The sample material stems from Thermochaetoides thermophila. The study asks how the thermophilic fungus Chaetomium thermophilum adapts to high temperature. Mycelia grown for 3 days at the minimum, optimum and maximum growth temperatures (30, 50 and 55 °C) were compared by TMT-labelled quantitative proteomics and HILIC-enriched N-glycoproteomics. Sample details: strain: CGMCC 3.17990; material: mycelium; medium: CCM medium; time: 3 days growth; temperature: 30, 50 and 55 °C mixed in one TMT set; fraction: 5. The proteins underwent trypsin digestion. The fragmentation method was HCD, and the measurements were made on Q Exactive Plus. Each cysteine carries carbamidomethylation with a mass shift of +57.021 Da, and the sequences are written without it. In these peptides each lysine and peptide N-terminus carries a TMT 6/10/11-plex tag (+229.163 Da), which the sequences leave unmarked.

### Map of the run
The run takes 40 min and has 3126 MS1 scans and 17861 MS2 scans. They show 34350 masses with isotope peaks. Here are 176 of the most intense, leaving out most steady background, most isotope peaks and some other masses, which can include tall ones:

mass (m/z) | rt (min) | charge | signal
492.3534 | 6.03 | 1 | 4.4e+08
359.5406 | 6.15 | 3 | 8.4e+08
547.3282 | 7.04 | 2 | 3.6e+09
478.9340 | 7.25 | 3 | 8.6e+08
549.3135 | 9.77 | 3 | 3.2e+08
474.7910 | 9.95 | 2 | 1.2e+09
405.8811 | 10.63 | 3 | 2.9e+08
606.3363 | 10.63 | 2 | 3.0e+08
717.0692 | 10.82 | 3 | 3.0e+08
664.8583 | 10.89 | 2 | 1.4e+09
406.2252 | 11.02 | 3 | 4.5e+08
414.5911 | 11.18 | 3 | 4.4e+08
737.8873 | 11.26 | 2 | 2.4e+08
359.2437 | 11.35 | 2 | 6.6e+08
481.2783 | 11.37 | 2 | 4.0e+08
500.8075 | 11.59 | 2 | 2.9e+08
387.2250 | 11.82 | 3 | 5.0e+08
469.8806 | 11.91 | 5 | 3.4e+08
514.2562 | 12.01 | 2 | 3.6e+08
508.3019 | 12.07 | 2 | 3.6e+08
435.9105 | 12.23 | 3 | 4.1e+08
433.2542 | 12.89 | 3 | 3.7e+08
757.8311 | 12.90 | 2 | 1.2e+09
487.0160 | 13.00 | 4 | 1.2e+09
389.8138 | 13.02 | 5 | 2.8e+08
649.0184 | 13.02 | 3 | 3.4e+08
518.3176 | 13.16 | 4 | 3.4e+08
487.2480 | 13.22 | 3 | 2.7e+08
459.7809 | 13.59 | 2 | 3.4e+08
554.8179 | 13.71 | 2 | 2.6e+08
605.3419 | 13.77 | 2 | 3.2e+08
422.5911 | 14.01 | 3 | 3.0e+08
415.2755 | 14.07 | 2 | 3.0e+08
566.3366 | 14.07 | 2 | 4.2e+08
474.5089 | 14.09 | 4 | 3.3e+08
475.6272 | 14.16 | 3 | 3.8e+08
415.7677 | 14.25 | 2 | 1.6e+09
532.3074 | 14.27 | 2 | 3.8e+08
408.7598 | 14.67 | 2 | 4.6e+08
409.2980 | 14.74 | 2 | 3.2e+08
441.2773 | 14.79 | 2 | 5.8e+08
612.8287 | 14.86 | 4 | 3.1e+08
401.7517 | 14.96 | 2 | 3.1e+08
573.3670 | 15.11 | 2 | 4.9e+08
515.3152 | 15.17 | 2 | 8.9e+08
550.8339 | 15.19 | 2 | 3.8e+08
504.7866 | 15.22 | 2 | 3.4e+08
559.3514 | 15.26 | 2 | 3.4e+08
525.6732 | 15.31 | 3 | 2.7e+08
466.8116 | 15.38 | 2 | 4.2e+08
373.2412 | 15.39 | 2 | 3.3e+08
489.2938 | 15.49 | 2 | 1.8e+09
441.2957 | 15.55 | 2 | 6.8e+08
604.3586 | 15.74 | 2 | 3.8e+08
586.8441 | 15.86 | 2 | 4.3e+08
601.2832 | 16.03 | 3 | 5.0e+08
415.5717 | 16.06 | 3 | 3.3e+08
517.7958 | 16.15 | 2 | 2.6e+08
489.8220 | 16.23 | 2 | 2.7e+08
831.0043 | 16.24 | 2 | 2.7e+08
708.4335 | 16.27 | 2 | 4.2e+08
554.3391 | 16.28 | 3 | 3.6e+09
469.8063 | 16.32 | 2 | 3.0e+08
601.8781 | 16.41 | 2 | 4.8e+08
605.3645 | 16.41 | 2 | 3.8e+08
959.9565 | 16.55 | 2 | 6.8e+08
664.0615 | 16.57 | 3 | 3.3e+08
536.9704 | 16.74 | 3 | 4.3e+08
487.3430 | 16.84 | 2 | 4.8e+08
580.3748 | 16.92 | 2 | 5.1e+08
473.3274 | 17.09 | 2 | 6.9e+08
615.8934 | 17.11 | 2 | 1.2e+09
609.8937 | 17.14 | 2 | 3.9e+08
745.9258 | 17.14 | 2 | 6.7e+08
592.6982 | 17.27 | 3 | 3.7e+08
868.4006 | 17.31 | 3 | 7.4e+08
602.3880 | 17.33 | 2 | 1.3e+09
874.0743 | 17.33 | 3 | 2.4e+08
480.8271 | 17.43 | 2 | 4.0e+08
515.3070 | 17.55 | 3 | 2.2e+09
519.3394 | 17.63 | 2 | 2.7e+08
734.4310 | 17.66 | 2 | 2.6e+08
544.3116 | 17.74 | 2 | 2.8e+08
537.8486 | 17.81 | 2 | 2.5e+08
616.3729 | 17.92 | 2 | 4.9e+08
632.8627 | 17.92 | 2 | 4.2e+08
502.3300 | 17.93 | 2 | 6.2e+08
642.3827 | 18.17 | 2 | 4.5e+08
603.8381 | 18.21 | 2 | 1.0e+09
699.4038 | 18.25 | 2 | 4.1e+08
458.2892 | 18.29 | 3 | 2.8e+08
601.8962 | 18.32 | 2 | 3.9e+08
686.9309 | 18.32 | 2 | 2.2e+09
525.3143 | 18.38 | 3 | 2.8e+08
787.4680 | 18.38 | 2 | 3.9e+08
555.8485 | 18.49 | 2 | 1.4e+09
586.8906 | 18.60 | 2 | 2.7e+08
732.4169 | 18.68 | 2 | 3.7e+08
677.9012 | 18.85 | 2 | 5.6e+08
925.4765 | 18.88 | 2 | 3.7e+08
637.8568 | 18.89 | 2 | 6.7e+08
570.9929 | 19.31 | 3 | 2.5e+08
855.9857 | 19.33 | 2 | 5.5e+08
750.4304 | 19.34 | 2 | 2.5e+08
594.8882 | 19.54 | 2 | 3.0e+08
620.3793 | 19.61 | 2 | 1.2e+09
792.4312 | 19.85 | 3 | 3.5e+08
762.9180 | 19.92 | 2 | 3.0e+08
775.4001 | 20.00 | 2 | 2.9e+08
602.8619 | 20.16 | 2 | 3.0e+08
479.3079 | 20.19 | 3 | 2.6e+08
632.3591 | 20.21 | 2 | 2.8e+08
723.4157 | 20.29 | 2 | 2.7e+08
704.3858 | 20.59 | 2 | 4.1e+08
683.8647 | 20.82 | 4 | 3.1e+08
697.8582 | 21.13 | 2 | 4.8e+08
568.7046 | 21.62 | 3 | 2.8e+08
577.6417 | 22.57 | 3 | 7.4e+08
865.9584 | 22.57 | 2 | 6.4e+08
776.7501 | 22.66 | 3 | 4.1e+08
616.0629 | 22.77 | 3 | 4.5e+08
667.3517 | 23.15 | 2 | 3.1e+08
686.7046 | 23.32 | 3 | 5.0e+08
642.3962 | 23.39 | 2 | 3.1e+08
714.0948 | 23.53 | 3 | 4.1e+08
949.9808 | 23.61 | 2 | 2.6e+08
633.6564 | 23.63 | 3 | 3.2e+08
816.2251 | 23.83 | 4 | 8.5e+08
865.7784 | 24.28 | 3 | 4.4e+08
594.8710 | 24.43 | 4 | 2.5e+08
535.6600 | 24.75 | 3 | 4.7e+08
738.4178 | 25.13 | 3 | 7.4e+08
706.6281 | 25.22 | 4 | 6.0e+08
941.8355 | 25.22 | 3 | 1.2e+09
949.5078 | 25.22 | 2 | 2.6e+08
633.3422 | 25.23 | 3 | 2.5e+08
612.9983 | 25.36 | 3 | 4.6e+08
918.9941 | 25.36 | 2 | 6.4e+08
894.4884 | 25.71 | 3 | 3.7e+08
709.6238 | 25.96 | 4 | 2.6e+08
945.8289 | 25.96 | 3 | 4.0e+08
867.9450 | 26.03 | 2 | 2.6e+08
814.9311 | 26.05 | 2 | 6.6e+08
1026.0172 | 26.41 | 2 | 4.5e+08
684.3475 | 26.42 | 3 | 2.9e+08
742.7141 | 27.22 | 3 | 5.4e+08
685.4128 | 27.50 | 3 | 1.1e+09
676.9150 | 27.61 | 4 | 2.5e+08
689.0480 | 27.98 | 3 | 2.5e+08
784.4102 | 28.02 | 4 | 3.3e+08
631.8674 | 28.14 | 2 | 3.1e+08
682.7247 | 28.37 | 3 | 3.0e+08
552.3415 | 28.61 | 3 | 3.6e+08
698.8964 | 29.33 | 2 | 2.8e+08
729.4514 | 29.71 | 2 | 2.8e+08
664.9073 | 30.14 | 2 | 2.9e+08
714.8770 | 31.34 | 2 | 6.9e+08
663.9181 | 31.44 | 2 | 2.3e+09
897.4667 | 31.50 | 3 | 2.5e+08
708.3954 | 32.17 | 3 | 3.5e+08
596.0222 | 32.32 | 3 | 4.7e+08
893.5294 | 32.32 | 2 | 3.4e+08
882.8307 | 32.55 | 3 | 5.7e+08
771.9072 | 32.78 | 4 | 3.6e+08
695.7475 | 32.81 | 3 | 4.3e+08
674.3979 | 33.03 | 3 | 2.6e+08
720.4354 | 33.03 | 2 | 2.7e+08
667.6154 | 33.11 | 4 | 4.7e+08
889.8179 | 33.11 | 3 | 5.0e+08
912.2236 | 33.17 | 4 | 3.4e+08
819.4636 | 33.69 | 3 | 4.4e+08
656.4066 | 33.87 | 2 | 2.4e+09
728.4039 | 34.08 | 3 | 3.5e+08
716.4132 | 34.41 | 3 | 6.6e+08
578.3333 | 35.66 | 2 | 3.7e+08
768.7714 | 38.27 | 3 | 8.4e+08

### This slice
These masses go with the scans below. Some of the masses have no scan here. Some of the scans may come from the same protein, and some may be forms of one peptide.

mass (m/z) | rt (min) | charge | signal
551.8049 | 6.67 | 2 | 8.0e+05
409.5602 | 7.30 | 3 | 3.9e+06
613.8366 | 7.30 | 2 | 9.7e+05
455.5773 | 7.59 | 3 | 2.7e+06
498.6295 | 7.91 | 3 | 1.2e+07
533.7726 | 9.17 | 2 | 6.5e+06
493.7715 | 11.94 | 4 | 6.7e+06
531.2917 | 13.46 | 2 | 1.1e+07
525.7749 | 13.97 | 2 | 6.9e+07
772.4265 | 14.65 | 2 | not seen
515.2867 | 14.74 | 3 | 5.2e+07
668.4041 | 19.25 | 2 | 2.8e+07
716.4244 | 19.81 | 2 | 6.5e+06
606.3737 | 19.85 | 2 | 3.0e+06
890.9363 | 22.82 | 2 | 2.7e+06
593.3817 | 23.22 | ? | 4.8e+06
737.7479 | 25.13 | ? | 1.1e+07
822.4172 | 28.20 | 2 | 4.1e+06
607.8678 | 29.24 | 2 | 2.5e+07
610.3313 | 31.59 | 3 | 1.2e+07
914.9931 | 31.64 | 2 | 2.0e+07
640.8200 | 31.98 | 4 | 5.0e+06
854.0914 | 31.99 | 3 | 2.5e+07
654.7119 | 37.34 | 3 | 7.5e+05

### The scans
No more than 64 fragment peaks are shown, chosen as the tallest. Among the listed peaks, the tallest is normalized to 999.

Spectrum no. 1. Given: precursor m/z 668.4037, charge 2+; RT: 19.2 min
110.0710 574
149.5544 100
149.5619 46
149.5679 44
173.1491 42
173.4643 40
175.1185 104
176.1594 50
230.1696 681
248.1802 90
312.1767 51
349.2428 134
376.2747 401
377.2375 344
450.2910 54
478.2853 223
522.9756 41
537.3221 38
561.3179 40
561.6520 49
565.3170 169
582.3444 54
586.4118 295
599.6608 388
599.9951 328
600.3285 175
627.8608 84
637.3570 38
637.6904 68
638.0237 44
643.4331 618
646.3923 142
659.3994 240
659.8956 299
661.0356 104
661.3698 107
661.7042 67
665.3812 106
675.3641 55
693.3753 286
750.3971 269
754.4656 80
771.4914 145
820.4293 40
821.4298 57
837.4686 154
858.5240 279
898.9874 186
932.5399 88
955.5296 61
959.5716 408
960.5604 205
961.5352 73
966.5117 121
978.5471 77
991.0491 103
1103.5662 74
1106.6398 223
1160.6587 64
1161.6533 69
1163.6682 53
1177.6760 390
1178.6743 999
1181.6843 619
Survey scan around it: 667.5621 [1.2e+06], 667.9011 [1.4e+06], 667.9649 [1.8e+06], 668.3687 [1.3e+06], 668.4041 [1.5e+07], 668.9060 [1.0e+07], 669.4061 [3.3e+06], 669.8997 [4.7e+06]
Possible peptides:
1. FTSQGPLK: confident, 99%
Protein: Carbon-sulfur lyase-like protein (CTHT_0051380, G0SDD3, Chaetomium thermophilum)
Identified fragments:
230.1696	cleaved tag
643.4331	y4
959.5716	y7
376.2747	y1
377.2375	b1
659.8956	p-NH3 2+
586.4118	y3
693.3753	b4
858.5240	y6
750.3971	b5
659.3994	p-H2O 2+
478.2853	b2
565.3170	b3
771.4914	y5
349.2428	a1
665.3812	a4
754.4656	y5-NH3
675.3641	b4-H2O
450.2910	a2
537.3221	a3

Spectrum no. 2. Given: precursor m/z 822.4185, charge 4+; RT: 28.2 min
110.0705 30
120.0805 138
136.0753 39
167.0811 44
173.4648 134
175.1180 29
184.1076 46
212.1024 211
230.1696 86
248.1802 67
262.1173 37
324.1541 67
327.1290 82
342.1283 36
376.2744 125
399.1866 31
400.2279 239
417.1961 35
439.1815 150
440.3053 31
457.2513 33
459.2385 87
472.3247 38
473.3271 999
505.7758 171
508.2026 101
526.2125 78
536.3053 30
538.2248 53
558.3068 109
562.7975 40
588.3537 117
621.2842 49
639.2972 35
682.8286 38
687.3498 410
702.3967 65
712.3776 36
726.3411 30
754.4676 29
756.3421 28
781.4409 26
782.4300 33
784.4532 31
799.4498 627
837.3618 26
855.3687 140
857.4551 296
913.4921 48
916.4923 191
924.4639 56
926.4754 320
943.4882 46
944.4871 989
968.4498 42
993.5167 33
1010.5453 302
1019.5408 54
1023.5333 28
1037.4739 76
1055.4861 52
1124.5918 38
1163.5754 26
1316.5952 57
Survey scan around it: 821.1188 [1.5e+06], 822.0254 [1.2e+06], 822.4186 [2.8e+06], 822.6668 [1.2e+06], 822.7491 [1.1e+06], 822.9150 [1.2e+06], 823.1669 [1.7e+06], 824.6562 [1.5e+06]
Possible peptides: not identified

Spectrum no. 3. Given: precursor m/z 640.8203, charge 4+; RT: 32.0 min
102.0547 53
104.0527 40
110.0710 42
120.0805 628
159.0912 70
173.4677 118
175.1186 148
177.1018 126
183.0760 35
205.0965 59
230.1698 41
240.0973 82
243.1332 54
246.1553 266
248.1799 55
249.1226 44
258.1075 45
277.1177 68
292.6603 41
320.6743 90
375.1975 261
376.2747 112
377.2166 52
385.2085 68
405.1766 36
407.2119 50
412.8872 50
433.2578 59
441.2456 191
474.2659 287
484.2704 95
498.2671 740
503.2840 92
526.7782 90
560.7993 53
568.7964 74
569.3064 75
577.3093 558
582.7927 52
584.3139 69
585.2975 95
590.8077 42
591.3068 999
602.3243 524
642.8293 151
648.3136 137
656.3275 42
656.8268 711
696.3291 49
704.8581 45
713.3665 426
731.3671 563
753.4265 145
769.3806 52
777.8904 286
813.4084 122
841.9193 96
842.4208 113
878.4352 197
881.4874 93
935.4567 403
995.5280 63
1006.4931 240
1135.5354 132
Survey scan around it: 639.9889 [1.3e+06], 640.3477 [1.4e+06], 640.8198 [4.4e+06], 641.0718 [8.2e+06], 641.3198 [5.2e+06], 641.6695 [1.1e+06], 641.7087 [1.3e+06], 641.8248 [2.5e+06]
Possible peptides:
1. AAMHLQNWMIEAGFEQVEAR: confident, 99%
Protein: S-adenosyl-L-methionine-dependent methyltransferase (CTHT_0029470, G0S859, Chaetomium thermophilum)
Identified fragments:
591.3068	b8 2+
498.2671	b7 2+
656.8268	b9 2+
120.0805	Imm-F
731.3671	y6
602.3243	y5
713.3665	b10 2+
935.4567	y8
474.2659	y4
777.8904	b11 2+
246.1553	y2
375.1975	y3
1006.4931	y9
878.4352	y7
441.2456	b6 2+
175.1186	y1
753.4265	b5
648.3136	b9-NH3 2+
1135.5354	y10
177.1018	int(GF-CO)
813.4084	b12 2+
842.4208	b13 2+ iso1
841.9193	b13 2+
585.2975	y5-NH3
881.4874	b6
503.2840	b3
320.6743	b4 2+
240.0973	int(EQ-H2O)
159.0912	Imm-W
584.3139	y5-H2O
277.1177	int(FE)
995.5280	b7
205.0965	int(GF)
243.1332	int(IE)
102.0547	Imm-E
377.2166	b5 2+
582.7927	b8-NH3 2+
769.3806	b11-NH3 2+
704.8581	b10-NH3 2+
258.1075	int(EQ)
249.1226	int(FE-CO)
110.0710	Imm-H
230.1698	cleaved tag
292.6603	y5-H2O 2+
104.0527	Imm-M
405.1766	int(FEQ)

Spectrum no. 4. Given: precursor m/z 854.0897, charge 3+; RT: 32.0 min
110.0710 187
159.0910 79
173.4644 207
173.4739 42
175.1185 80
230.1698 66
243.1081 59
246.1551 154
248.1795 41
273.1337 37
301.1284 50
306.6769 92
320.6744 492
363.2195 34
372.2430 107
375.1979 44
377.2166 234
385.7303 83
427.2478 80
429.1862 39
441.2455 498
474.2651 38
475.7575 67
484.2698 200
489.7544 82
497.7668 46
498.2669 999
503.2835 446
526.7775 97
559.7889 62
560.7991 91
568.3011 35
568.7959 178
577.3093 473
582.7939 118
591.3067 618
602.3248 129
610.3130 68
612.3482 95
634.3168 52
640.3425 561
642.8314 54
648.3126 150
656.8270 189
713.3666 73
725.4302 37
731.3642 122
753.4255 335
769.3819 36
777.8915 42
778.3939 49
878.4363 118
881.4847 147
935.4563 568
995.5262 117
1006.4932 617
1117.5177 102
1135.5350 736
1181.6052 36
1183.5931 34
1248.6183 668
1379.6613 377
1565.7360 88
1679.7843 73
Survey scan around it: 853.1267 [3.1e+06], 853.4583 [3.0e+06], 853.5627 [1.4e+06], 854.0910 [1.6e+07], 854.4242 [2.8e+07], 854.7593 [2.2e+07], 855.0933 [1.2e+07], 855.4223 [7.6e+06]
Same neutral mass as scan 3, in a different charge state and at about the same time. Recurring here: scan 3's y3, y4, y5, y6, y7, y8, y9 and y10.
Possible peptides:
1. AAMHLQNWMIEAGFEQVEAR: confident, 99%
Protein: S-adenosyl-L-methionine-dependent methyltransferase (CTHT_0029470, G0S859, Chaetomium thermophilum)
Identified fragments:
498.2669	b7 2+
1135.5350	y10
1248.6183	y11
591.3067	b8 2+
1006.4932	y9
935.4563	y8
640.3425	b4
441.2455	b6 2+
320.6744	b4 2+
503.2835	b3
1379.6613	y12
753.4255	b5
377.2166	b5 2+
656.8270	b9 2+
110.0710	Imm-H
246.1551	y2
648.3126	b9-NH3 2+
881.4847	b6
602.3248	y5
731.3642	y6
878.4363	y7
582.7939	b8-NH3 2+
995.5262	b7
372.2430	b2
1117.5177	y10-H2O
612.3482	a4
1565.7360	y13
489.7544	b7-NH3 2+
175.1185	y1
159.0910	Imm-W
713.3666	b10 2+
1679.7843	y14
230.1698	cleaved tag
243.1081	int(QN)
301.1284	int(NW)
778.3939	b11 2+ iso1
375.1979	y3
777.8915	b11 2+
429.1862	int(QNW)
474.2651	y4
725.4302	a5
273.1337	int(NW-CO)
1181.6052	b8
769.3819	b11-NH3 2+

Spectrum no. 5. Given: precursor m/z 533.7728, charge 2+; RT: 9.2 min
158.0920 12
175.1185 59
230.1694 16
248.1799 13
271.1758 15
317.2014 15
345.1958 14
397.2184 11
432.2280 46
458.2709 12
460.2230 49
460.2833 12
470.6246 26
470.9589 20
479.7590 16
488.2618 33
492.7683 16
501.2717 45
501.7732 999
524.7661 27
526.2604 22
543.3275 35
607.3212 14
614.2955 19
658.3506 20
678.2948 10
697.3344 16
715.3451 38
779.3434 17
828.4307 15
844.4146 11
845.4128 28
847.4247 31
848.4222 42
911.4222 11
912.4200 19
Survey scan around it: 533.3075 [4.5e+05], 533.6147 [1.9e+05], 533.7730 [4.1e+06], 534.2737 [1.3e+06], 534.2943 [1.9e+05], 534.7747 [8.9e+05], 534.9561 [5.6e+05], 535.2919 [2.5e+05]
Possible peptides:
1. DDM[Oxidation]ATLR: confident, 99%
Protein: Eukaryotic translation initiation factor 3 subunit G (TIF35, G0S5V8, Chaetomium thermophilum)
Identified fragments:
501.7732	p-CH4SO 2+
175.1185	y1
460.2230	b2
432.2280	a2
715.3451	b5-CH4SO
543.3275	y5-CH4SO
524.7661	p-H2O 2+
658.3506	y6-CH4SO
614.2955	b4-CH4SO
779.3434	b5
230.1694	cleaved tag
828.4307	b6-CH4SO
317.2014	a1
271.1758	y2-NH3
345.1958	b1
607.3212	y5
460.2833	y4
158.0920	y1-NH3
678.2948	b4

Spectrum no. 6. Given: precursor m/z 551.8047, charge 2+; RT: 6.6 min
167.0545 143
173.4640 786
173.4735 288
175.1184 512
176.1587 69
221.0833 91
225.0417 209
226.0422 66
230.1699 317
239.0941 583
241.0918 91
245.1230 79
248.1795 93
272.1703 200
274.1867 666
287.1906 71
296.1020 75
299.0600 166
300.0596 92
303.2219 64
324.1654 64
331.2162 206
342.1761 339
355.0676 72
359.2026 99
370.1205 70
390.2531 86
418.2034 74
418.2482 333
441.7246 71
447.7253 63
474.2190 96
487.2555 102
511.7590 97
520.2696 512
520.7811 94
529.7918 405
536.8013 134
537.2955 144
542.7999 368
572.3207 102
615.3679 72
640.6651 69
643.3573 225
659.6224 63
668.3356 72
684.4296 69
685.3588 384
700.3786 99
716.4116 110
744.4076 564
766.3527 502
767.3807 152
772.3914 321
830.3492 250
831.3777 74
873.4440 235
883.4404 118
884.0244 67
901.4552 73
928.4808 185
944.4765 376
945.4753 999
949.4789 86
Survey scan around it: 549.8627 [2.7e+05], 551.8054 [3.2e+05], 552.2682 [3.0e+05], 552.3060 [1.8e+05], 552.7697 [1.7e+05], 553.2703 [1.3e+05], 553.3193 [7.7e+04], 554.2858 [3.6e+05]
Possible peptides:
1. TSPGATPSR: fairly confident, 85%
Protein: HMG box domain-containing protein (CTHT_0053790, G0SBJ4, Chaetomium thermophilum)
Identified fragments:
744.4076	b6
175.1184	y1
685.3588	y7
542.7999	p-H2O 2+
342.1761	y3-NH3
418.2482	b2
772.3914	y8
230.1699	cleaved tag
643.3573	b5
331.2162	b1
928.4808	b8
716.4116	a6
572.3207	b4
359.2026	y3
390.2531	a2
245.1230	y2-NH3
668.3356	y7-NH3
615.3679	a5
303.2219	a1

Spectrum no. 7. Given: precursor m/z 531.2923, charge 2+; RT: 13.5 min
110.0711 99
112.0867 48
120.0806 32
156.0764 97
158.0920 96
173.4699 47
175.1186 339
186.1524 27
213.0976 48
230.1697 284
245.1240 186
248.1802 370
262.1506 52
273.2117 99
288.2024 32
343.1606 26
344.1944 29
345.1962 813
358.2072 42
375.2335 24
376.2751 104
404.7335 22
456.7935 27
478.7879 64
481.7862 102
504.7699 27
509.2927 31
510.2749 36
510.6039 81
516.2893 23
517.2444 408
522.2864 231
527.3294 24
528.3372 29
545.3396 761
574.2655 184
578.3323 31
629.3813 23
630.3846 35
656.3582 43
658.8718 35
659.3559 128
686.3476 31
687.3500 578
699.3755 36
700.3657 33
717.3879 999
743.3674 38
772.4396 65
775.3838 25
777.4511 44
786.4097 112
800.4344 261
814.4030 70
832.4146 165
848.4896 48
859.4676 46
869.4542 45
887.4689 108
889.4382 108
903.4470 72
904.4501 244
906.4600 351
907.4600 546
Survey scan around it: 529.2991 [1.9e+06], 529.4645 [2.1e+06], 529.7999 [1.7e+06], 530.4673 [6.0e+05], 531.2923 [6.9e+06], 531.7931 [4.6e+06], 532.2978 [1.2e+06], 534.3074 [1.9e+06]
Possible peptides:
1. N[Deamidated]GDGLISR: confident, 99%
Protein: Putative calcium ion binding protein (CTHT_0001950, G0RZ74, Chaetomium thermophilum)
Identified fragments:
717.3879	y7
345.1962	b1
545.3396	y5
687.3500	b5
517.2444	b3
175.1186	y1
230.1697	cleaved tag
800.4344	b6
522.2864	p-H2O 2+
245.1240	y2-NH3
574.2655	b4
659.3559	a5
887.4689	b7
158.0920	y1-NH3
772.4396	a6
262.1506	y2
112.0867	Imm-R-NH3
859.4676	a7
869.4542	b7-H2O
358.2072	y3-NH3
699.3755	y7-H2O
700.3657	y7-NH3
343.1606	int(GDGL)
375.2335	y3
527.3294	y5-H2O

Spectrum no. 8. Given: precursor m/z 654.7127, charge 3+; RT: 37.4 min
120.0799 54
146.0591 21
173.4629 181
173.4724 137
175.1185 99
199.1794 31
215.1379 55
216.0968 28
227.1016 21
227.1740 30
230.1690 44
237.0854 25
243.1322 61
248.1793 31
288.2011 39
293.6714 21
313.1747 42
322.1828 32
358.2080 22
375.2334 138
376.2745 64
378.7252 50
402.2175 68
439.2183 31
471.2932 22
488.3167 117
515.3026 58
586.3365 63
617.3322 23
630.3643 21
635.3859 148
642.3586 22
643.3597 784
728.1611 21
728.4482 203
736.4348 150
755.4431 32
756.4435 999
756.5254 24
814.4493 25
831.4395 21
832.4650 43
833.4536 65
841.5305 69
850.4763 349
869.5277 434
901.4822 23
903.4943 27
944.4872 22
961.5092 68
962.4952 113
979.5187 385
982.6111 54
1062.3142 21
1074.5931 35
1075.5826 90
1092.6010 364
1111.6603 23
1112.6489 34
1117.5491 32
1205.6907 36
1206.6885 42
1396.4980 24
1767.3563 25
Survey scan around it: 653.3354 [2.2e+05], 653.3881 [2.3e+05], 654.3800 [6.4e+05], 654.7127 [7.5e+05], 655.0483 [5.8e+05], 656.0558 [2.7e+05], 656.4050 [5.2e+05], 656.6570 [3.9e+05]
Possible peptides:
1. GDIAGLILENTFLSIR picked at isotope +1: confident, 99%
Protein: Serine aminopeptidase S33 domain-containing protein (CTHT_0056750, G0SCC7, Chaetomium thermophilum)
Identified fragments:
756.4435	b6
643.3597	b5
869.5277	b7
979.5187	y8
1092.6010	y9
850.4763	y7
728.4482	a6
736.4348	y6
635.3859	y5
375.2334	y3
488.3167	y4
962.4952	y8-NH3
175.1185	y1
1075.5826	y9-NH3
841.5305	a7
402.2175	b2
961.5092	y8-H2O
833.4536	y7-NH3
586.3365	b4
243.1322	int(LE)
515.3026	b3
215.1379	int(LE-CO)
982.6111	b8
120.0799	Imm-F
230.1690	cleaved tag
832.4650	y7-H2O
1206.6885	y10 iso1
288.2011	y2
1205.6907	y10
1074.5931	y9-H2O
199.1794	int(LI-CO)
227.1740	int(LI)
216.0968	int(NT)
1111.6603	b9
358.2080	y3-NH3
471.2932	y4-NH3

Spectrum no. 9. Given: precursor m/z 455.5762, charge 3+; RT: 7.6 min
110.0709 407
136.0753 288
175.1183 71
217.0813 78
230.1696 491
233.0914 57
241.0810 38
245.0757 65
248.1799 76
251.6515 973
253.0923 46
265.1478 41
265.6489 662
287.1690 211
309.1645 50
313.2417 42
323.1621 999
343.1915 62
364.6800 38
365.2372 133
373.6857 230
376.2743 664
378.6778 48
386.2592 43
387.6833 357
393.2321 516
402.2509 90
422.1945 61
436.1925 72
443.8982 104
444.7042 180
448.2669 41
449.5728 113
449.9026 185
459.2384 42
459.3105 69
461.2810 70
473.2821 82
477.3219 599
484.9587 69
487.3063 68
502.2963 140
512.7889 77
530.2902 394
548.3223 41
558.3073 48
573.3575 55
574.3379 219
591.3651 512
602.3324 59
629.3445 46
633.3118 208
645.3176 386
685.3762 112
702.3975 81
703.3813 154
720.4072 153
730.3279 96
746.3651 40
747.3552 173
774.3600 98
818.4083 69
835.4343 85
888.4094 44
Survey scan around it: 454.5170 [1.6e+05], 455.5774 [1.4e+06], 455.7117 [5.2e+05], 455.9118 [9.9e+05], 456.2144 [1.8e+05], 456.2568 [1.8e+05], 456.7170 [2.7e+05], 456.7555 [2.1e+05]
Possible peptides:
1. YHDENTK: confident, 99%
Protein: Putative calcium ion binding protein (CTHT_0001950, G0RZ74, Chaetomium thermophilum)
Identified fragments:
323.1621	b3 2+
376.2743	y1
265.6489	b2 2+
477.3219	y2
393.2321	b1
591.3651	y3
230.1696	cleaved tag
110.0709	Imm-H
530.2902	b2
645.3176	b3
387.6833	b4 2+
136.0753	Imm-Y
574.3379	y3-NH3
449.9026	p-NH3 3+
444.7042	b5 2+
703.3813	y4-NH3
720.4072	y4
502.2963	a2
365.2372	a1
449.5728	p-H2O 3+
774.3600	b4
835.4343	y5
702.3975	y4-H2O
217.0813	int(DE-CO)
436.1925	b5-NH3 2+
459.3105	y2-H2O
818.4083	y5-NH3
245.0757	int(DE)
573.3575	y3-H2O
378.6778	b4-H2O 2+
253.0923	int(HD)
888.4094	b5
746.3651	a4

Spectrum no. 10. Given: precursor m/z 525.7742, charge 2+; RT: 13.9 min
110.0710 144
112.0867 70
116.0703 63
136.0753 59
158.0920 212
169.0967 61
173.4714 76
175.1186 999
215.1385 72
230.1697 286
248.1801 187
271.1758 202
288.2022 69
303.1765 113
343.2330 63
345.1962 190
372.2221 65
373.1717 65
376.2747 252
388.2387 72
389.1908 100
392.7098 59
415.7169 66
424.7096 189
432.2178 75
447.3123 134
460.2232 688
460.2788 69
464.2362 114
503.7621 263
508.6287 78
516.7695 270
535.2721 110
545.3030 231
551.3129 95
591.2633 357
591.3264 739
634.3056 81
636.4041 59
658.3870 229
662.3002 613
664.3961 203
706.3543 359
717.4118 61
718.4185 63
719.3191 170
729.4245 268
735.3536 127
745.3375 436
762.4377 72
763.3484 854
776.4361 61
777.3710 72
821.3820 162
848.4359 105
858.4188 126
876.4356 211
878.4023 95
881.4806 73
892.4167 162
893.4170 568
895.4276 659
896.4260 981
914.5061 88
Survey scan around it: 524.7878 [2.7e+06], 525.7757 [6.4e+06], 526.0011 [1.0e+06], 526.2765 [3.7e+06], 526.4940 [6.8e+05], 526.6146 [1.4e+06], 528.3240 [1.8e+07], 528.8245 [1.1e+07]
Relative to scan 5, this peptide measures about 16.00 Da lighter. The peaks in common include that scan's b1, b2 and y1. Moved by the same mass: that scan's b4 to 662.3002, b5 to 763.3484, y5 to 591.3264.
Possible peptides:
1. DDMATLR: confident, 99%
Protein: Eukaryotic translation initiation factor 3 subunit G (TIF35, G0S5V8, Chaetomium thermophilum)
Identified fragments:
175.1186	y1
763.3484	b5
591.3264	y5
460.2232	b2
662.3002	b4
745.3375	b5-H2O
706.3543	y6
591.2633	b3
230.1697	cleaved tag
516.7695	p-H2O 2+
158.0920	y1-NH3
876.4356	b6
271.1758	y2-NH3
345.1962	b1
735.3536	a5
858.4188	b6-H2O
848.4359	a6
634.3056	a4
215.1385	int(TL)
112.0867	Imm-R-NH3
288.2022	y2
372.2221	y3-NH3

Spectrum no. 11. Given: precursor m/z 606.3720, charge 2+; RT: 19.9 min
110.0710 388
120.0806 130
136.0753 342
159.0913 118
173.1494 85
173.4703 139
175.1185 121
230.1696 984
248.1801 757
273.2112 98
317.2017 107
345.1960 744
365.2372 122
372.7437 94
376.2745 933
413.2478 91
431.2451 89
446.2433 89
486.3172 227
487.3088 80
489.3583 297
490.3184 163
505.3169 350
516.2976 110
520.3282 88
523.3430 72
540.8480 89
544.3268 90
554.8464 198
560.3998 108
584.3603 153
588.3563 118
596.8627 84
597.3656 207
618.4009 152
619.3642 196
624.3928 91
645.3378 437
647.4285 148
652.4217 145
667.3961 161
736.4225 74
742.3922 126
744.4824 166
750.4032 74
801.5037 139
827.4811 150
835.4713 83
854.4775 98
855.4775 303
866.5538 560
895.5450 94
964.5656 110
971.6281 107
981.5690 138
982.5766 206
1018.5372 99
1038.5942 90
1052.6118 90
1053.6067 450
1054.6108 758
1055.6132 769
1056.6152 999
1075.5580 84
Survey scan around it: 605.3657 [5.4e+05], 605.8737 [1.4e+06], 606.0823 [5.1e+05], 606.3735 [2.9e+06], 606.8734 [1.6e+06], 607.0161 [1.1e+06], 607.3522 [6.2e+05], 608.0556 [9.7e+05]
Possible peptides:
1. STGLTFK: fairly confident, 90%
Protein: DUF1748-domain-containing protein (CTHT_0017870, G0S2N5, Chaetomium thermophilum)
Identified fragments:
230.1696	cleaved tag
376.2745	y1
597.3656	p-H2O 2+
120.0806	Imm-F
588.3563	b4
317.2017	b1
895.5450	y6
624.3928	y3
523.3430	y2

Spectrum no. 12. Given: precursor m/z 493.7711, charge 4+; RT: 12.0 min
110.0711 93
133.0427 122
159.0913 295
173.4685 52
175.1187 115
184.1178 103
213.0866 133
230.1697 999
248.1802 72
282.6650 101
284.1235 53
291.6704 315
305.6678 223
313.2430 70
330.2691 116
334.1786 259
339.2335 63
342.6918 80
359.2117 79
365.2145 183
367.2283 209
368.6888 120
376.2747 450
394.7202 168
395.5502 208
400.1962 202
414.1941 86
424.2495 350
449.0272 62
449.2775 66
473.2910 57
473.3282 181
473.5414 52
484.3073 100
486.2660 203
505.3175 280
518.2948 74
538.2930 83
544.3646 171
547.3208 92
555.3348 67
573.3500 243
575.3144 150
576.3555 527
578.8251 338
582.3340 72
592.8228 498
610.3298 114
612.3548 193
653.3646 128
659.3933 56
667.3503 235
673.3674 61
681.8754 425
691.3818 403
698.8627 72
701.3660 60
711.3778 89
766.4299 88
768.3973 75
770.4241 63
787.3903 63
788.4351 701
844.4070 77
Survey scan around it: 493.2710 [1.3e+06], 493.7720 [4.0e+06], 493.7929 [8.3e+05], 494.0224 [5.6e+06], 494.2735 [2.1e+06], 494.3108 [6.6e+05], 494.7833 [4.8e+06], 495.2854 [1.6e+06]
Possible peptides:
1. HGWGCKPDAEK: confident, 99%
Protein: Uncharacterized protein (CTHT_0003400, G0RZL7, Chaetomium thermophilum)
Identified fragments:
230.1697	cleaved tag
788.4351	y5
576.3555	y3
592.8228	b6 2+
376.2747	y1
681.8754	y8 2+
691.3818	y4
424.2495	b2
159.0913	Imm-W
505.3175	y2
334.1786	b4 2+
573.3500	y6 2+
667.3503	b4
305.6678	b3 2+
367.2283	b1
395.5502	b6 3+
394.7202	y5 2+
575.3144	int(GCK)
213.0866	int(PD)
653.3646	y7 2+
133.0427	Imm-C(cam)
610.3298	b3
184.1178	b1 2+
110.0711	Imm-H
414.1941	b5 2+
518.2948	int(CK)
698.8627	b8 2+
582.3340	a3
339.2335	a1
770.4241	y5-H2O
673.3674	y4-H2O
284.1235	int(PDA)

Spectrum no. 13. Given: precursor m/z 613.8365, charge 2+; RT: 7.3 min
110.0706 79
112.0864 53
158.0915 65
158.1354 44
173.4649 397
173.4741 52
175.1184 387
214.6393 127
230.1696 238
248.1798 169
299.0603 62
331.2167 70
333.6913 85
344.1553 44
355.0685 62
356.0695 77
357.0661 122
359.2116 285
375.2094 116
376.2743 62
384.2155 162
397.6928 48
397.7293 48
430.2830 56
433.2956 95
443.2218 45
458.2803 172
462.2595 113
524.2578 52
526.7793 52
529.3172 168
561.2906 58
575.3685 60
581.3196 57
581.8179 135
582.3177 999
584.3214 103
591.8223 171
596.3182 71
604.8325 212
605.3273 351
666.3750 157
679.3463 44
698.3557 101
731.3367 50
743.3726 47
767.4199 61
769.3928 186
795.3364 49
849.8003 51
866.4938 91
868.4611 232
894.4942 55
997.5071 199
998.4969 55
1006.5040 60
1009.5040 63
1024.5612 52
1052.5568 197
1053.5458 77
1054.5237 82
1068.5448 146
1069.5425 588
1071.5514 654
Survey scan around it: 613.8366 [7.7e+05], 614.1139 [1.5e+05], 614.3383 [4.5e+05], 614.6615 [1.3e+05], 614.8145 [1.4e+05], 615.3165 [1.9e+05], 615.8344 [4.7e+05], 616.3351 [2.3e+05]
Possible peptides:
1. EVAHTVGER: confident, 99%
Protein: non-specific serine/threonine protein kinase (CTHT_0054760, G0SBT9, Chaetomium thermophilum)
Identified fragments:
175.1184	y1
605.3273	p-NH3 2+
359.2116	b1
230.1696	cleaved tag
868.4611	y8
604.8325	p-H2O 2+
1052.5568	b8
769.3928	y7
458.2803	b2
529.3172	b3
384.2155	b5 2+
666.3750	b4
375.2094	b5-H2O 2+
462.2595	b7 2+
698.3557	y6
866.4938	b6
333.6913	b4 2+
110.0706	Imm-H
331.2167	a1
158.0915	y1-NH3
767.4199	b5
430.2830	a2
112.0864	Imm-R-NH3
1024.5612	a8
526.7793	b8 2+
443.2218	y4-NH3
344.1553	y3-NH3

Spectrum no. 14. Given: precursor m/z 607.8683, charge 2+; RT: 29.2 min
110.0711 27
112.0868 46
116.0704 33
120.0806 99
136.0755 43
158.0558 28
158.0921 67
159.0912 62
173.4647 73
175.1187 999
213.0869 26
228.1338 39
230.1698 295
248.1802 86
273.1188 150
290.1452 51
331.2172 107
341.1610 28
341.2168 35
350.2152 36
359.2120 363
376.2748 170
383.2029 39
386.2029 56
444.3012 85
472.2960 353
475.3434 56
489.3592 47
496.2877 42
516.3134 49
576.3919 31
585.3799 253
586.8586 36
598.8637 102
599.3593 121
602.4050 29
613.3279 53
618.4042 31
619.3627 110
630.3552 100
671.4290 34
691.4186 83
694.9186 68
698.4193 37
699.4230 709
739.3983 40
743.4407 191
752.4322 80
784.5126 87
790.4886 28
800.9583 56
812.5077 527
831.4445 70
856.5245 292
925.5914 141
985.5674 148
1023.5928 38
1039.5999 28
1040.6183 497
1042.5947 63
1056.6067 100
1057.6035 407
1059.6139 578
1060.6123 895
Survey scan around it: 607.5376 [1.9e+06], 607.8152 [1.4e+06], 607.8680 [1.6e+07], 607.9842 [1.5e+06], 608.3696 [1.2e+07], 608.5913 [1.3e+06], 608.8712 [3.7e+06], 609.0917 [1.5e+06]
Possible peptides:
1. EILNLIDR: confident, 99%
Protein: Putative calcium ion binding protein (CTHT_0001950, G0RZ74, Chaetomium thermophilum)
Identified fragments:
175.1187	y1
699.4230	b4
812.5077	b5
1040.6183	b7
359.2120	b1
472.2960	b2
230.1698	cleaved tag
856.5245	y7
585.3799	b3
743.4407	y6
273.1188	y2-NH3
925.5914	b6
599.3593	p-NH3 2+
331.2172	a1
598.8637	p-H2O 2+
630.3552	y5
784.5126	a5
444.3012	a2
158.0921	y1-NH3
386.2029	y3-NH3
613.3279	y5-NH3
290.1452	y2
516.3134	y4
112.0868	Imm-R-NH3
228.1338	int(LN)
1023.5928	b7-NH3
341.2168	int(ILN)
671.4290	a4

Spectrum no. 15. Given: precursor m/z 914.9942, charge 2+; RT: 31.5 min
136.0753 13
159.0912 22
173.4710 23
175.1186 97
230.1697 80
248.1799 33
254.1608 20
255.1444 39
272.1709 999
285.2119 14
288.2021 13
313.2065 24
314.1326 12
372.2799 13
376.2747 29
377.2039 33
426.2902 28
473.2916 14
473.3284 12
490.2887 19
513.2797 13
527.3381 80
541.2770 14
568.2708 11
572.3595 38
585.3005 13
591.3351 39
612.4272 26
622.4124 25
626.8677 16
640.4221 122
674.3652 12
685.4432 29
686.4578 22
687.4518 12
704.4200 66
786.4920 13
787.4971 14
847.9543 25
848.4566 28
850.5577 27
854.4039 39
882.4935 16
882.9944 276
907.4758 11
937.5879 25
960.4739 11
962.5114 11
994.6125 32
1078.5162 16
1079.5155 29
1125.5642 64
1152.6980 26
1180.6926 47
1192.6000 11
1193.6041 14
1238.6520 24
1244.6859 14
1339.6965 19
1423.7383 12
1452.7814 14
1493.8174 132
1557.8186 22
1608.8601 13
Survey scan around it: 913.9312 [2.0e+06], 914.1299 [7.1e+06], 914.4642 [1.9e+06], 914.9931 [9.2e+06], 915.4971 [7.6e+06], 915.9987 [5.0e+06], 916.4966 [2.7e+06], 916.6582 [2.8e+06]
Possible peptides:
1. M[Oxidation]LTLPLSGWPTDPR: confident, 99%
Protein: S-adenosyl-L-methionine-dependent methyltransferase (CTHT_0029470, G0S859, Chaetomium thermophilum)
Identified fragments:
272.1709	y2
882.9944	p-CH4SO 2+
1493.8174	b12-CH4SO
640.4221	b4-CH4SO
175.1186	y1
230.1697	cleaved tag
527.3381	b3-CH4SO
704.4200	b4
1125.5642	y10
1180.6926	b9-CH4SO
591.3351	b3
255.1444	y2-NH3
377.2039	b1
994.6125	b8-CH4SO
426.2902	b2-CH4SO
850.5577	b6-CH4SO
937.5879	b7-CH4SO
1238.6520	y11
1557.8186	b12
159.0912	Imm-W
254.1608	y2-H2O
490.2887	b2
1339.6965	y12
1244.6859	b9
1452.7814	y13
541.2770	int(PLSGW)
585.3005	y5
314.1326	int(PTD)
568.2708	y5-NH3

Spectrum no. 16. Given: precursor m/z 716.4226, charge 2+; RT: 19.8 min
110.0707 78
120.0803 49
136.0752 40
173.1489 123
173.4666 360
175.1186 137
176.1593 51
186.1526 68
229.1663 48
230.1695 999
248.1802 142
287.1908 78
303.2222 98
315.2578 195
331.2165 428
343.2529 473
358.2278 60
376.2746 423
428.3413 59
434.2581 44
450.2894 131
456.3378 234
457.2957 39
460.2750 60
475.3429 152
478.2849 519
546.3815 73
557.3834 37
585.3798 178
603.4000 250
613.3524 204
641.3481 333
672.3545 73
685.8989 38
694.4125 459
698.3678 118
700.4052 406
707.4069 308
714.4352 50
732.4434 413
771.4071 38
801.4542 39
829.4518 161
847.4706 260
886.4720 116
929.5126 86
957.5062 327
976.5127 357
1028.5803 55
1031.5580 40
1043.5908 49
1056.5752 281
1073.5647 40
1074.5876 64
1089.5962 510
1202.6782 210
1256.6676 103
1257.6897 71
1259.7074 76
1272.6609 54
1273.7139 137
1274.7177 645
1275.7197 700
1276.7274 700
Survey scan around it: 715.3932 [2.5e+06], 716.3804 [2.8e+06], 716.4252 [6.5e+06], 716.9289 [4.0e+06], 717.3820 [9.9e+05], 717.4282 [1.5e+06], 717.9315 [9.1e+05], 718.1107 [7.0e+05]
Possible peptides:
1. LIEDEGAVK: confident, 99%
Protein: Bud site selection protein (CTHT_0035890, G0S724, Chaetomium thermophilum)
Identified fragments:
230.1695	cleaved tag
1089.5962	y8
343.2529	b1
376.2746	y1
732.4434	y5
700.4052	b4
976.5127	y7
957.5062	b7
1056.5752	b8
847.4706	y6
603.4000	y4
456.3378	b2
315.2578	a1
585.3798	b3
829.4518	b5
475.3429	y2
886.4720	b6
929.5126	a7
546.3815	y3
428.3413	a2
1028.5803	a8
714.4352	y5-H2O
801.4542	a5
557.3834	a3

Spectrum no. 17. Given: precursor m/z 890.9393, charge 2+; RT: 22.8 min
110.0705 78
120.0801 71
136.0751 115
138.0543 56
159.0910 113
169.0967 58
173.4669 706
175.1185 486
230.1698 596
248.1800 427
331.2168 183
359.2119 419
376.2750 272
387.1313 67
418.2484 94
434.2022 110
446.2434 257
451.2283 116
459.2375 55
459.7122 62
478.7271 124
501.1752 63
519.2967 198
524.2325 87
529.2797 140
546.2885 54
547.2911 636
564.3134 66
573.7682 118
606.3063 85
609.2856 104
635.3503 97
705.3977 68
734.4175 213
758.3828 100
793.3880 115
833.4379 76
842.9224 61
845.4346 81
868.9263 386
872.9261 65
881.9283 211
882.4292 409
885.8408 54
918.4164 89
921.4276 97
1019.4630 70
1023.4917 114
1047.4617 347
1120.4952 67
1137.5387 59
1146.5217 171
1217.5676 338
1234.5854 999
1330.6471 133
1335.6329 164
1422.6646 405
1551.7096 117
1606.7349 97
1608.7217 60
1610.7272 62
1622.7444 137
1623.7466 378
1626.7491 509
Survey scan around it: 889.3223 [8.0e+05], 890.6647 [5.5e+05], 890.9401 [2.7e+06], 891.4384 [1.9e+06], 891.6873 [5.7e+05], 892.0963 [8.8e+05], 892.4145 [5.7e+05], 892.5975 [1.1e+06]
Possible peptides:
1. ESTPNCEVALFER: confident, 99%
Protein: Uncharacterized protein (CTHT_0056150, G0SC70, Chaetomium thermophilum)
Identified fragments:
1234.5854	y10
547.2911	b3
230.1698	cleaved tag
175.1185	y1
359.2119	b1
882.4292	p-NH3 2+
1422.6646	y12
1047.4617	b7
1217.5676	b9
446.2434	b2
734.4175	y6
881.9283	p-H2O 2+
519.2967	a3
331.2168	a1
1146.5217	b8
1335.6329	y11
529.2797	b3-H2O
1330.6471	b10
451.2283	y3
1023.4917	y8
434.2022	y3-NH3
609.2856	y10-NH3 2+
758.3828	b5
635.3503	y5
418.2484	a2
918.4164	b6
120.0801	Imm-F
1019.4630	a7
564.3134	y4
501.1752	int(PNCE)
1137.5387	y9

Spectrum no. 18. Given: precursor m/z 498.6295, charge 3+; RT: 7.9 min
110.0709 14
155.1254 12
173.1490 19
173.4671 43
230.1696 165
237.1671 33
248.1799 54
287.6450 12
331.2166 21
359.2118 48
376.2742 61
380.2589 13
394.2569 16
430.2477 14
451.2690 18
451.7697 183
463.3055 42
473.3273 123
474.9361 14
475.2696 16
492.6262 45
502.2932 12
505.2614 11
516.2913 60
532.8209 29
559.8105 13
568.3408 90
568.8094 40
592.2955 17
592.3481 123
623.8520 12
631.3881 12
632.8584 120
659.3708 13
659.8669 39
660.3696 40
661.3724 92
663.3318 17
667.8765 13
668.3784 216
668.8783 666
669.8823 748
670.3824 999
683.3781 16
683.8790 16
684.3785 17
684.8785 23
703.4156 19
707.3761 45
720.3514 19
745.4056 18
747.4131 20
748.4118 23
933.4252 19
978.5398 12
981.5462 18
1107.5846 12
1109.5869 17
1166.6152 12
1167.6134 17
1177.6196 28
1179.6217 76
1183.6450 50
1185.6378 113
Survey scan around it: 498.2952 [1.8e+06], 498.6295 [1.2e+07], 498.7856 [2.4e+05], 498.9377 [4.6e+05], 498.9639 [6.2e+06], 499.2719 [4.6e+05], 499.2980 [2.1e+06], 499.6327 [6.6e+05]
Possible peptides:
1. EAKDESK: confident, 99%
Protein: Eukaryotic translation initiation factor 3 subunit G (TIF35, G0S5V8, Chaetomium thermophilum)
Identified fragments:
451.7697	b4 2+
230.1696	cleaved tag
592.3481	y3
568.3408	y6 2+
376.2742	y1
516.2913	b5 2+
359.2118	b1
707.3761	y4
492.6262	p-H2O 3+
463.3055	y2
532.8209	y5 2+
331.2166	a1
394.2569	b3 2+
430.2477	b2
559.8105	b6 2+
Looks chimeric with: GM[Oxidation]ASAGSGSAPK, 3+, precursor 498.94. Ions: y2 473.3273, b3 505.2614, b4 592.2955, b5 663.3318, b6 720.3514

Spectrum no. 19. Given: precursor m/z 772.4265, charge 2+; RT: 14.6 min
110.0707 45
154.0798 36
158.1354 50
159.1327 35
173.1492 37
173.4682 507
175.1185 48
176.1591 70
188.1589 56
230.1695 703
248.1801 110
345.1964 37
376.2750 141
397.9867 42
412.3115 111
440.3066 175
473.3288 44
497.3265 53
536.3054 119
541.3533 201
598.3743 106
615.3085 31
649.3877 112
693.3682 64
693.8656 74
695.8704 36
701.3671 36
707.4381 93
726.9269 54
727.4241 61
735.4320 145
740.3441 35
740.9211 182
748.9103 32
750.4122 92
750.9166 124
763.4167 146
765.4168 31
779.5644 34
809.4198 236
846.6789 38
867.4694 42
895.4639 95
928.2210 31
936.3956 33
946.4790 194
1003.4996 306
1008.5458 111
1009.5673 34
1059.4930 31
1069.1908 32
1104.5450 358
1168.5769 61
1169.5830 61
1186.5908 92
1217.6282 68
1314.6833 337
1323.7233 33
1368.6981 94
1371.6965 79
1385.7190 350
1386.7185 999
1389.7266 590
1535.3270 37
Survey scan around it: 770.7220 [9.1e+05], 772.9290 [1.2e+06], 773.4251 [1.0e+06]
Possible peptides:
1. PLTGHCLCK: confident, 99%
Protein: Carbon-sulfur lyase-like protein (CTHT_0051380, G0SDD3, Chaetomium thermophilum)
Identified fragments:
230.1695	cleaved tag
1104.5450	y7
1003.4996	y6
809.4198	y4
541.3533	b3
946.4790	y5
440.3066	b2
763.4167	p-H2O 2+
735.4320	b5
376.2750	y1
536.3054	y2
649.3877	y3
412.3115	a2
1008.5458	b7
598.3743	b4
895.4639	b6
707.4381	a5
1217.6282	y8
1169.5830	b8 iso1
1168.5769	b8
110.0707	Imm-H
867.4694	a6

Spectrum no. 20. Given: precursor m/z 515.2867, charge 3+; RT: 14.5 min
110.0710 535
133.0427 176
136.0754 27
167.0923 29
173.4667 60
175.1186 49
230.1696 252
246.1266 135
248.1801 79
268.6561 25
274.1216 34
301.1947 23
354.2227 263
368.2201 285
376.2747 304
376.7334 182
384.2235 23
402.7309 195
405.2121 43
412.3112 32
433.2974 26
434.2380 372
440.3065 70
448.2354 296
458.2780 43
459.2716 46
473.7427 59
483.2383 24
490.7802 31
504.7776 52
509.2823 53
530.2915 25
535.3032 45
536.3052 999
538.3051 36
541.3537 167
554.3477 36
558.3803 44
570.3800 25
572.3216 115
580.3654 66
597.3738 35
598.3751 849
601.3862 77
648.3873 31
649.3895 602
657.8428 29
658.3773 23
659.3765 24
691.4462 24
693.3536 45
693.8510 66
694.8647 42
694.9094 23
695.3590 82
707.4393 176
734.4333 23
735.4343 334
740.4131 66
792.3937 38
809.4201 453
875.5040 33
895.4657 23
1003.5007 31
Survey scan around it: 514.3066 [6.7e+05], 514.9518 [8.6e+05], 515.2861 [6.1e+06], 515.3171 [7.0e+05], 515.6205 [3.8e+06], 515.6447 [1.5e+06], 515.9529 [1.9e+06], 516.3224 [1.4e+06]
The same neutral mass as scan 19, at another charge and at about the same time. Recurring here: scan 19's b4, b5, b6, y1, y2, y3, y4 and y6.
Possible peptides:
1. PLTGHCLCK: confident, 99%
Protein: Carbon-sulfur lyase-like protein (CTHT_0051380, G0SDD3, Chaetomium thermophilum)
Identified fragments:
536.3052	y2
598.3751	b4
649.3895	y3
110.0710	Imm-H
809.4201	y4
735.4343	b5
376.2747	y1
448.2354	b6 2+
368.2201	b5 2+
230.1696	cleaved tag
133.0427	Imm-C(cam)
707.4393	a5
541.3537	b3
246.1266	int(CL-CO)
440.3065	b2
580.3654	b4-H2O
473.7427	y5 2+
509.2823	p-H2O 3+
504.7776	b7 2+
405.2121	y4 2+
792.3937	y4-NH3
274.1216	int(CL)
412.3112	a2
1003.5007	y6
570.3800	a4
268.6561	y2 2+
895.4657	b6

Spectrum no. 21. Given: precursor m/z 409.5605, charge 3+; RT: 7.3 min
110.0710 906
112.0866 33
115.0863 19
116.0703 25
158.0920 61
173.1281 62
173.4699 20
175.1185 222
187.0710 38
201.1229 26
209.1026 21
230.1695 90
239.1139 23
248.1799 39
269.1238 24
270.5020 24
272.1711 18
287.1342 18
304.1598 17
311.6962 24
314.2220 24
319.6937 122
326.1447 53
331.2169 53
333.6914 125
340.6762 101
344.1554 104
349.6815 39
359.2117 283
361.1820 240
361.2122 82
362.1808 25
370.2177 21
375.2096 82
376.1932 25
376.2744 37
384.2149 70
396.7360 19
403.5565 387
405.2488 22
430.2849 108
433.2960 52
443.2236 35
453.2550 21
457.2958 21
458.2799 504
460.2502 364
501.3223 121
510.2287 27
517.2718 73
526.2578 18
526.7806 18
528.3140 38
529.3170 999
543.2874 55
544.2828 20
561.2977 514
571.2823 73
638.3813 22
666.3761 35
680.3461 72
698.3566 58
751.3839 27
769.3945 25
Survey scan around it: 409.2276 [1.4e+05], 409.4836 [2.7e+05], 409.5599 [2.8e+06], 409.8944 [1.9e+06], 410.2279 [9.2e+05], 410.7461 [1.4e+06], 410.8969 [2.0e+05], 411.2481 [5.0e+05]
The same neutral mass as scan 13, in a different charge state and at about the same time. The peaks in common include scan 13's b3, b4, b4 2+, b5 2+, b8 2+, y1, y6 and y7.
Possible peptides:
1. EVAHTVGER: confident, 99%
Protein: non-specific serine/threonine protein kinase (CTHT_0054760, G0SBT9, Chaetomium thermophilum)
Identified fragments:
529.3170	b3
110.0710	Imm-H
561.2977	y5
458.2799	b2
403.5565	p-H2O 3+
460.2502	y4
359.2117	b1
361.1820	y3
175.1185	y1
333.6914	b4 2+
501.3223	a3
430.2849	a2
344.1554	y3-NH3
340.6762	y6-H2O 2+
230.1695	cleaved tag
375.2096	b5-H2O 2+
680.3461	y6-H2O
384.2149	b5 2+
173.1281	int(TV-CO)
158.0920	y1-NH3
698.3566	y6
543.2874	y5-H2O
331.2169	a1
349.6815	y6 2+
187.0710	int(GE)
666.3761	b4
443.2236	y4-NH3
112.0866	Imm-R-NH3
751.3839	y7-H2O
201.1229	int(TV)
769.3945	y7
376.1932	y7-H2O 2+
239.1139	int(HT)
638.3813	a4
209.1026	int(AH)
453.2550	b7-H2O 2+
287.1342	y2-NH3
526.7806	b8 2+
304.1598	y2

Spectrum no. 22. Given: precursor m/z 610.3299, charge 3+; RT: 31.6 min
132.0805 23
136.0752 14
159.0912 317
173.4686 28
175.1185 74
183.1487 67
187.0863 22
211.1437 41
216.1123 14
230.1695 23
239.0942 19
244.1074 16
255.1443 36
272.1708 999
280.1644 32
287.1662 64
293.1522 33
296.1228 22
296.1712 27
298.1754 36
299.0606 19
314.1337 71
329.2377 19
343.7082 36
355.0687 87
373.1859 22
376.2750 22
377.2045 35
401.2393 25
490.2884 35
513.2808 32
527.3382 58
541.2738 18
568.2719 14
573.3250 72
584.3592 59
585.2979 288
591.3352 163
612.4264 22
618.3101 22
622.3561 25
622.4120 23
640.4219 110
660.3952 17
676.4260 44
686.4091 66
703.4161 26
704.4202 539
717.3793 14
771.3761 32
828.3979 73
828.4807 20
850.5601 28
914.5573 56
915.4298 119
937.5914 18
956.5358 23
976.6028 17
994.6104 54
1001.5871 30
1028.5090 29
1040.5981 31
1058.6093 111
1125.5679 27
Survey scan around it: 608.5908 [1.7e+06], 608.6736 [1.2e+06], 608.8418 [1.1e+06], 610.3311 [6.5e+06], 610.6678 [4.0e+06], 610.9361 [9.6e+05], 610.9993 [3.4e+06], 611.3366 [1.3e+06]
Same neutral mass as scan 15, at another charge and at about the same time. Shared peaks include that scan's b1, b2, b3, b4, y1, y2, y5 and y10.
Possible peptides:
1. M[Oxidation]LTLPLSGWPTDPR: confident, 99%
Protein: S-adenosyl-L-methionine-dependent methyltransferase (CTHT_0029470, G0S859, Chaetomium thermophilum)
Identified fragments:
272.1708	y2
704.4202	b4
159.0912	Imm-W
585.2979	y5
591.3352	b3
915.4298	y8
1058.6093	b8
640.4219	b4-CH4SO
175.1185	y1
828.3979	y7
573.3250	b3-H2O
314.1337	int(PTD)
183.1487	int(LP-CO)
686.4091	b4-H2O
527.3382	b3-CH4SO
914.5573	b6
994.6104	b8-CH4SO
676.4260	a4
211.1437	int(LP)
255.1443	y2-NH3
298.1754	int(PLS)
377.2045	b1
490.2884	b2
293.1522	y5 2+
771.3761	y6
280.1644	int(PLS-H2O)
1040.5981	b8-H2O
1001.5871	b7
1028.5090	y9
850.5601	b6-CH4SO
1125.5679	y10
230.1695	cleaved tag
296.1228	int(PTD-H2O)
937.5914	b7-CH4SO
541.2738	int(PLSGW)
244.1074	int(GW)
568.2719	y5-NH3
216.1123	int(GW-CO)

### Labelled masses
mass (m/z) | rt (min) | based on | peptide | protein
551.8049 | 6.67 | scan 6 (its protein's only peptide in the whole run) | TSPGATPSR | HMG box domain-containing protein (G0SBJ4) (rests on one peptide)
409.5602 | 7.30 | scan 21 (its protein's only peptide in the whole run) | EVAHTVGER | non-specific serine/threonine protein kinase (G0SBT9) (rests on one peptide)
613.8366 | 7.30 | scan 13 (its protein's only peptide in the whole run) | EVAHTVGER | non-specific serine/threonine protein kinase (G0SBT9) (rests on one peptide)
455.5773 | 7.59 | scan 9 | YHDENTK | Putative calcium ion binding protein (G0RZ74)
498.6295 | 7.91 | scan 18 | EAKDESK | TIF35
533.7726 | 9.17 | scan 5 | DDM[Oxidation]ATLR | TIF35
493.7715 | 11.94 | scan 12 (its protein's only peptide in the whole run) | HGWGCKPDAEK | Uncharacterized protein (G0RZL7) (rests on one peptide)
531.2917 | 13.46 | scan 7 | N[Deamidated]GDGLISR | Putative calcium ion binding protein (G0RZ74)
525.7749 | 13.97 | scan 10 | DDMATLR | TIF35
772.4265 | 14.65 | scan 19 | PLTGHCLCK | Carbon-sulfur lyase-like protein (G0SDD3)
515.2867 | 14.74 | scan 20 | PLTGHCLCK | Carbon-sulfur lyase-like protein (G0SDD3)
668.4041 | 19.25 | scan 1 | FTSQGPLK | Carbon-sulfur lyase-like protein (G0SDD3)
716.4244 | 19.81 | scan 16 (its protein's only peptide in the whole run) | LIEDEGAVK | Bud site selection protein (G0S724) (rests on one peptide)
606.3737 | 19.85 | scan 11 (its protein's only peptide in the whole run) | STGLTFK | DUF1748-domain-containing protein (G0S2N5) (rests on one peptide)
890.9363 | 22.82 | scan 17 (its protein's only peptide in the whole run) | ESTPNCEVALFER | Uncharacterized protein (G0SC70) (rests on one peptide)
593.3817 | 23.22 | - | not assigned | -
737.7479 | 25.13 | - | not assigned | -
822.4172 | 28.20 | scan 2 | not assigned | -
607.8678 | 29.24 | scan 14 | EILNLIDR | Putative calcium ion binding protein (G0RZ74)
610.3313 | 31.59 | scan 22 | M[Oxidation]LTLPLSGWPTDPR | S-adenosyl-L-methionine-dependent methyltransferase (G0S859)
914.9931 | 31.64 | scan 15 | M[Oxidation]LTLPLSGWPTDPR | S-adenosyl-L-methionine-dependent methyltransferase (G0S859)
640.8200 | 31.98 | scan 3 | AAMHLQNWMIEAGFEQVEAR | S-adenosyl-L-methionine-dependent methyltransferase (G0S859)
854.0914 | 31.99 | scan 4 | AAMHLQNWMIEAGFEQVEAR | S-adenosyl-L-methionine-dependent methyltransferase (G0S859)
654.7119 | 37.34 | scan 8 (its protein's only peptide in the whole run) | GDIAGLILENTFLSIR picked at isotope +1 | Serine aminopeptidase S33 domain-containing protein (G0SCC7) (rests on one peptide)

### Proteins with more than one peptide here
- Scans 1, 19 and 20: 2 peptides of Carbon-sulfur lyase-like protein (CTHT_0051380, G0SDD3, Chaetomium thermophilum). These scans cover residues 2-10 and 51-58 of its 136 residues.
- Scans 3, 4, 15 and 22: 2 peptides of S-adenosyl-L-methionine-dependent methyltransferase (CTHT_0029470, G0S859, Chaetomium thermophilum). These scans cover residues 229-262 of its 315 residues.
- Scans 5, 10 and 18: 2 peptides of Eukaryotic translation initiation factor 3 subunit G (TIF35, G0S5V8, Chaetomium thermophilum). These scans cover residues 109-115 and 206-212 of its 289 residues.
- Scans 7, 9 and 14: 3 peptides of Putative calcium ion binding protein (CTHT_0001950, G0RZ74, Chaetomium thermophilum). These scans cover residues 97-112 and 151-157 of its 204 residues.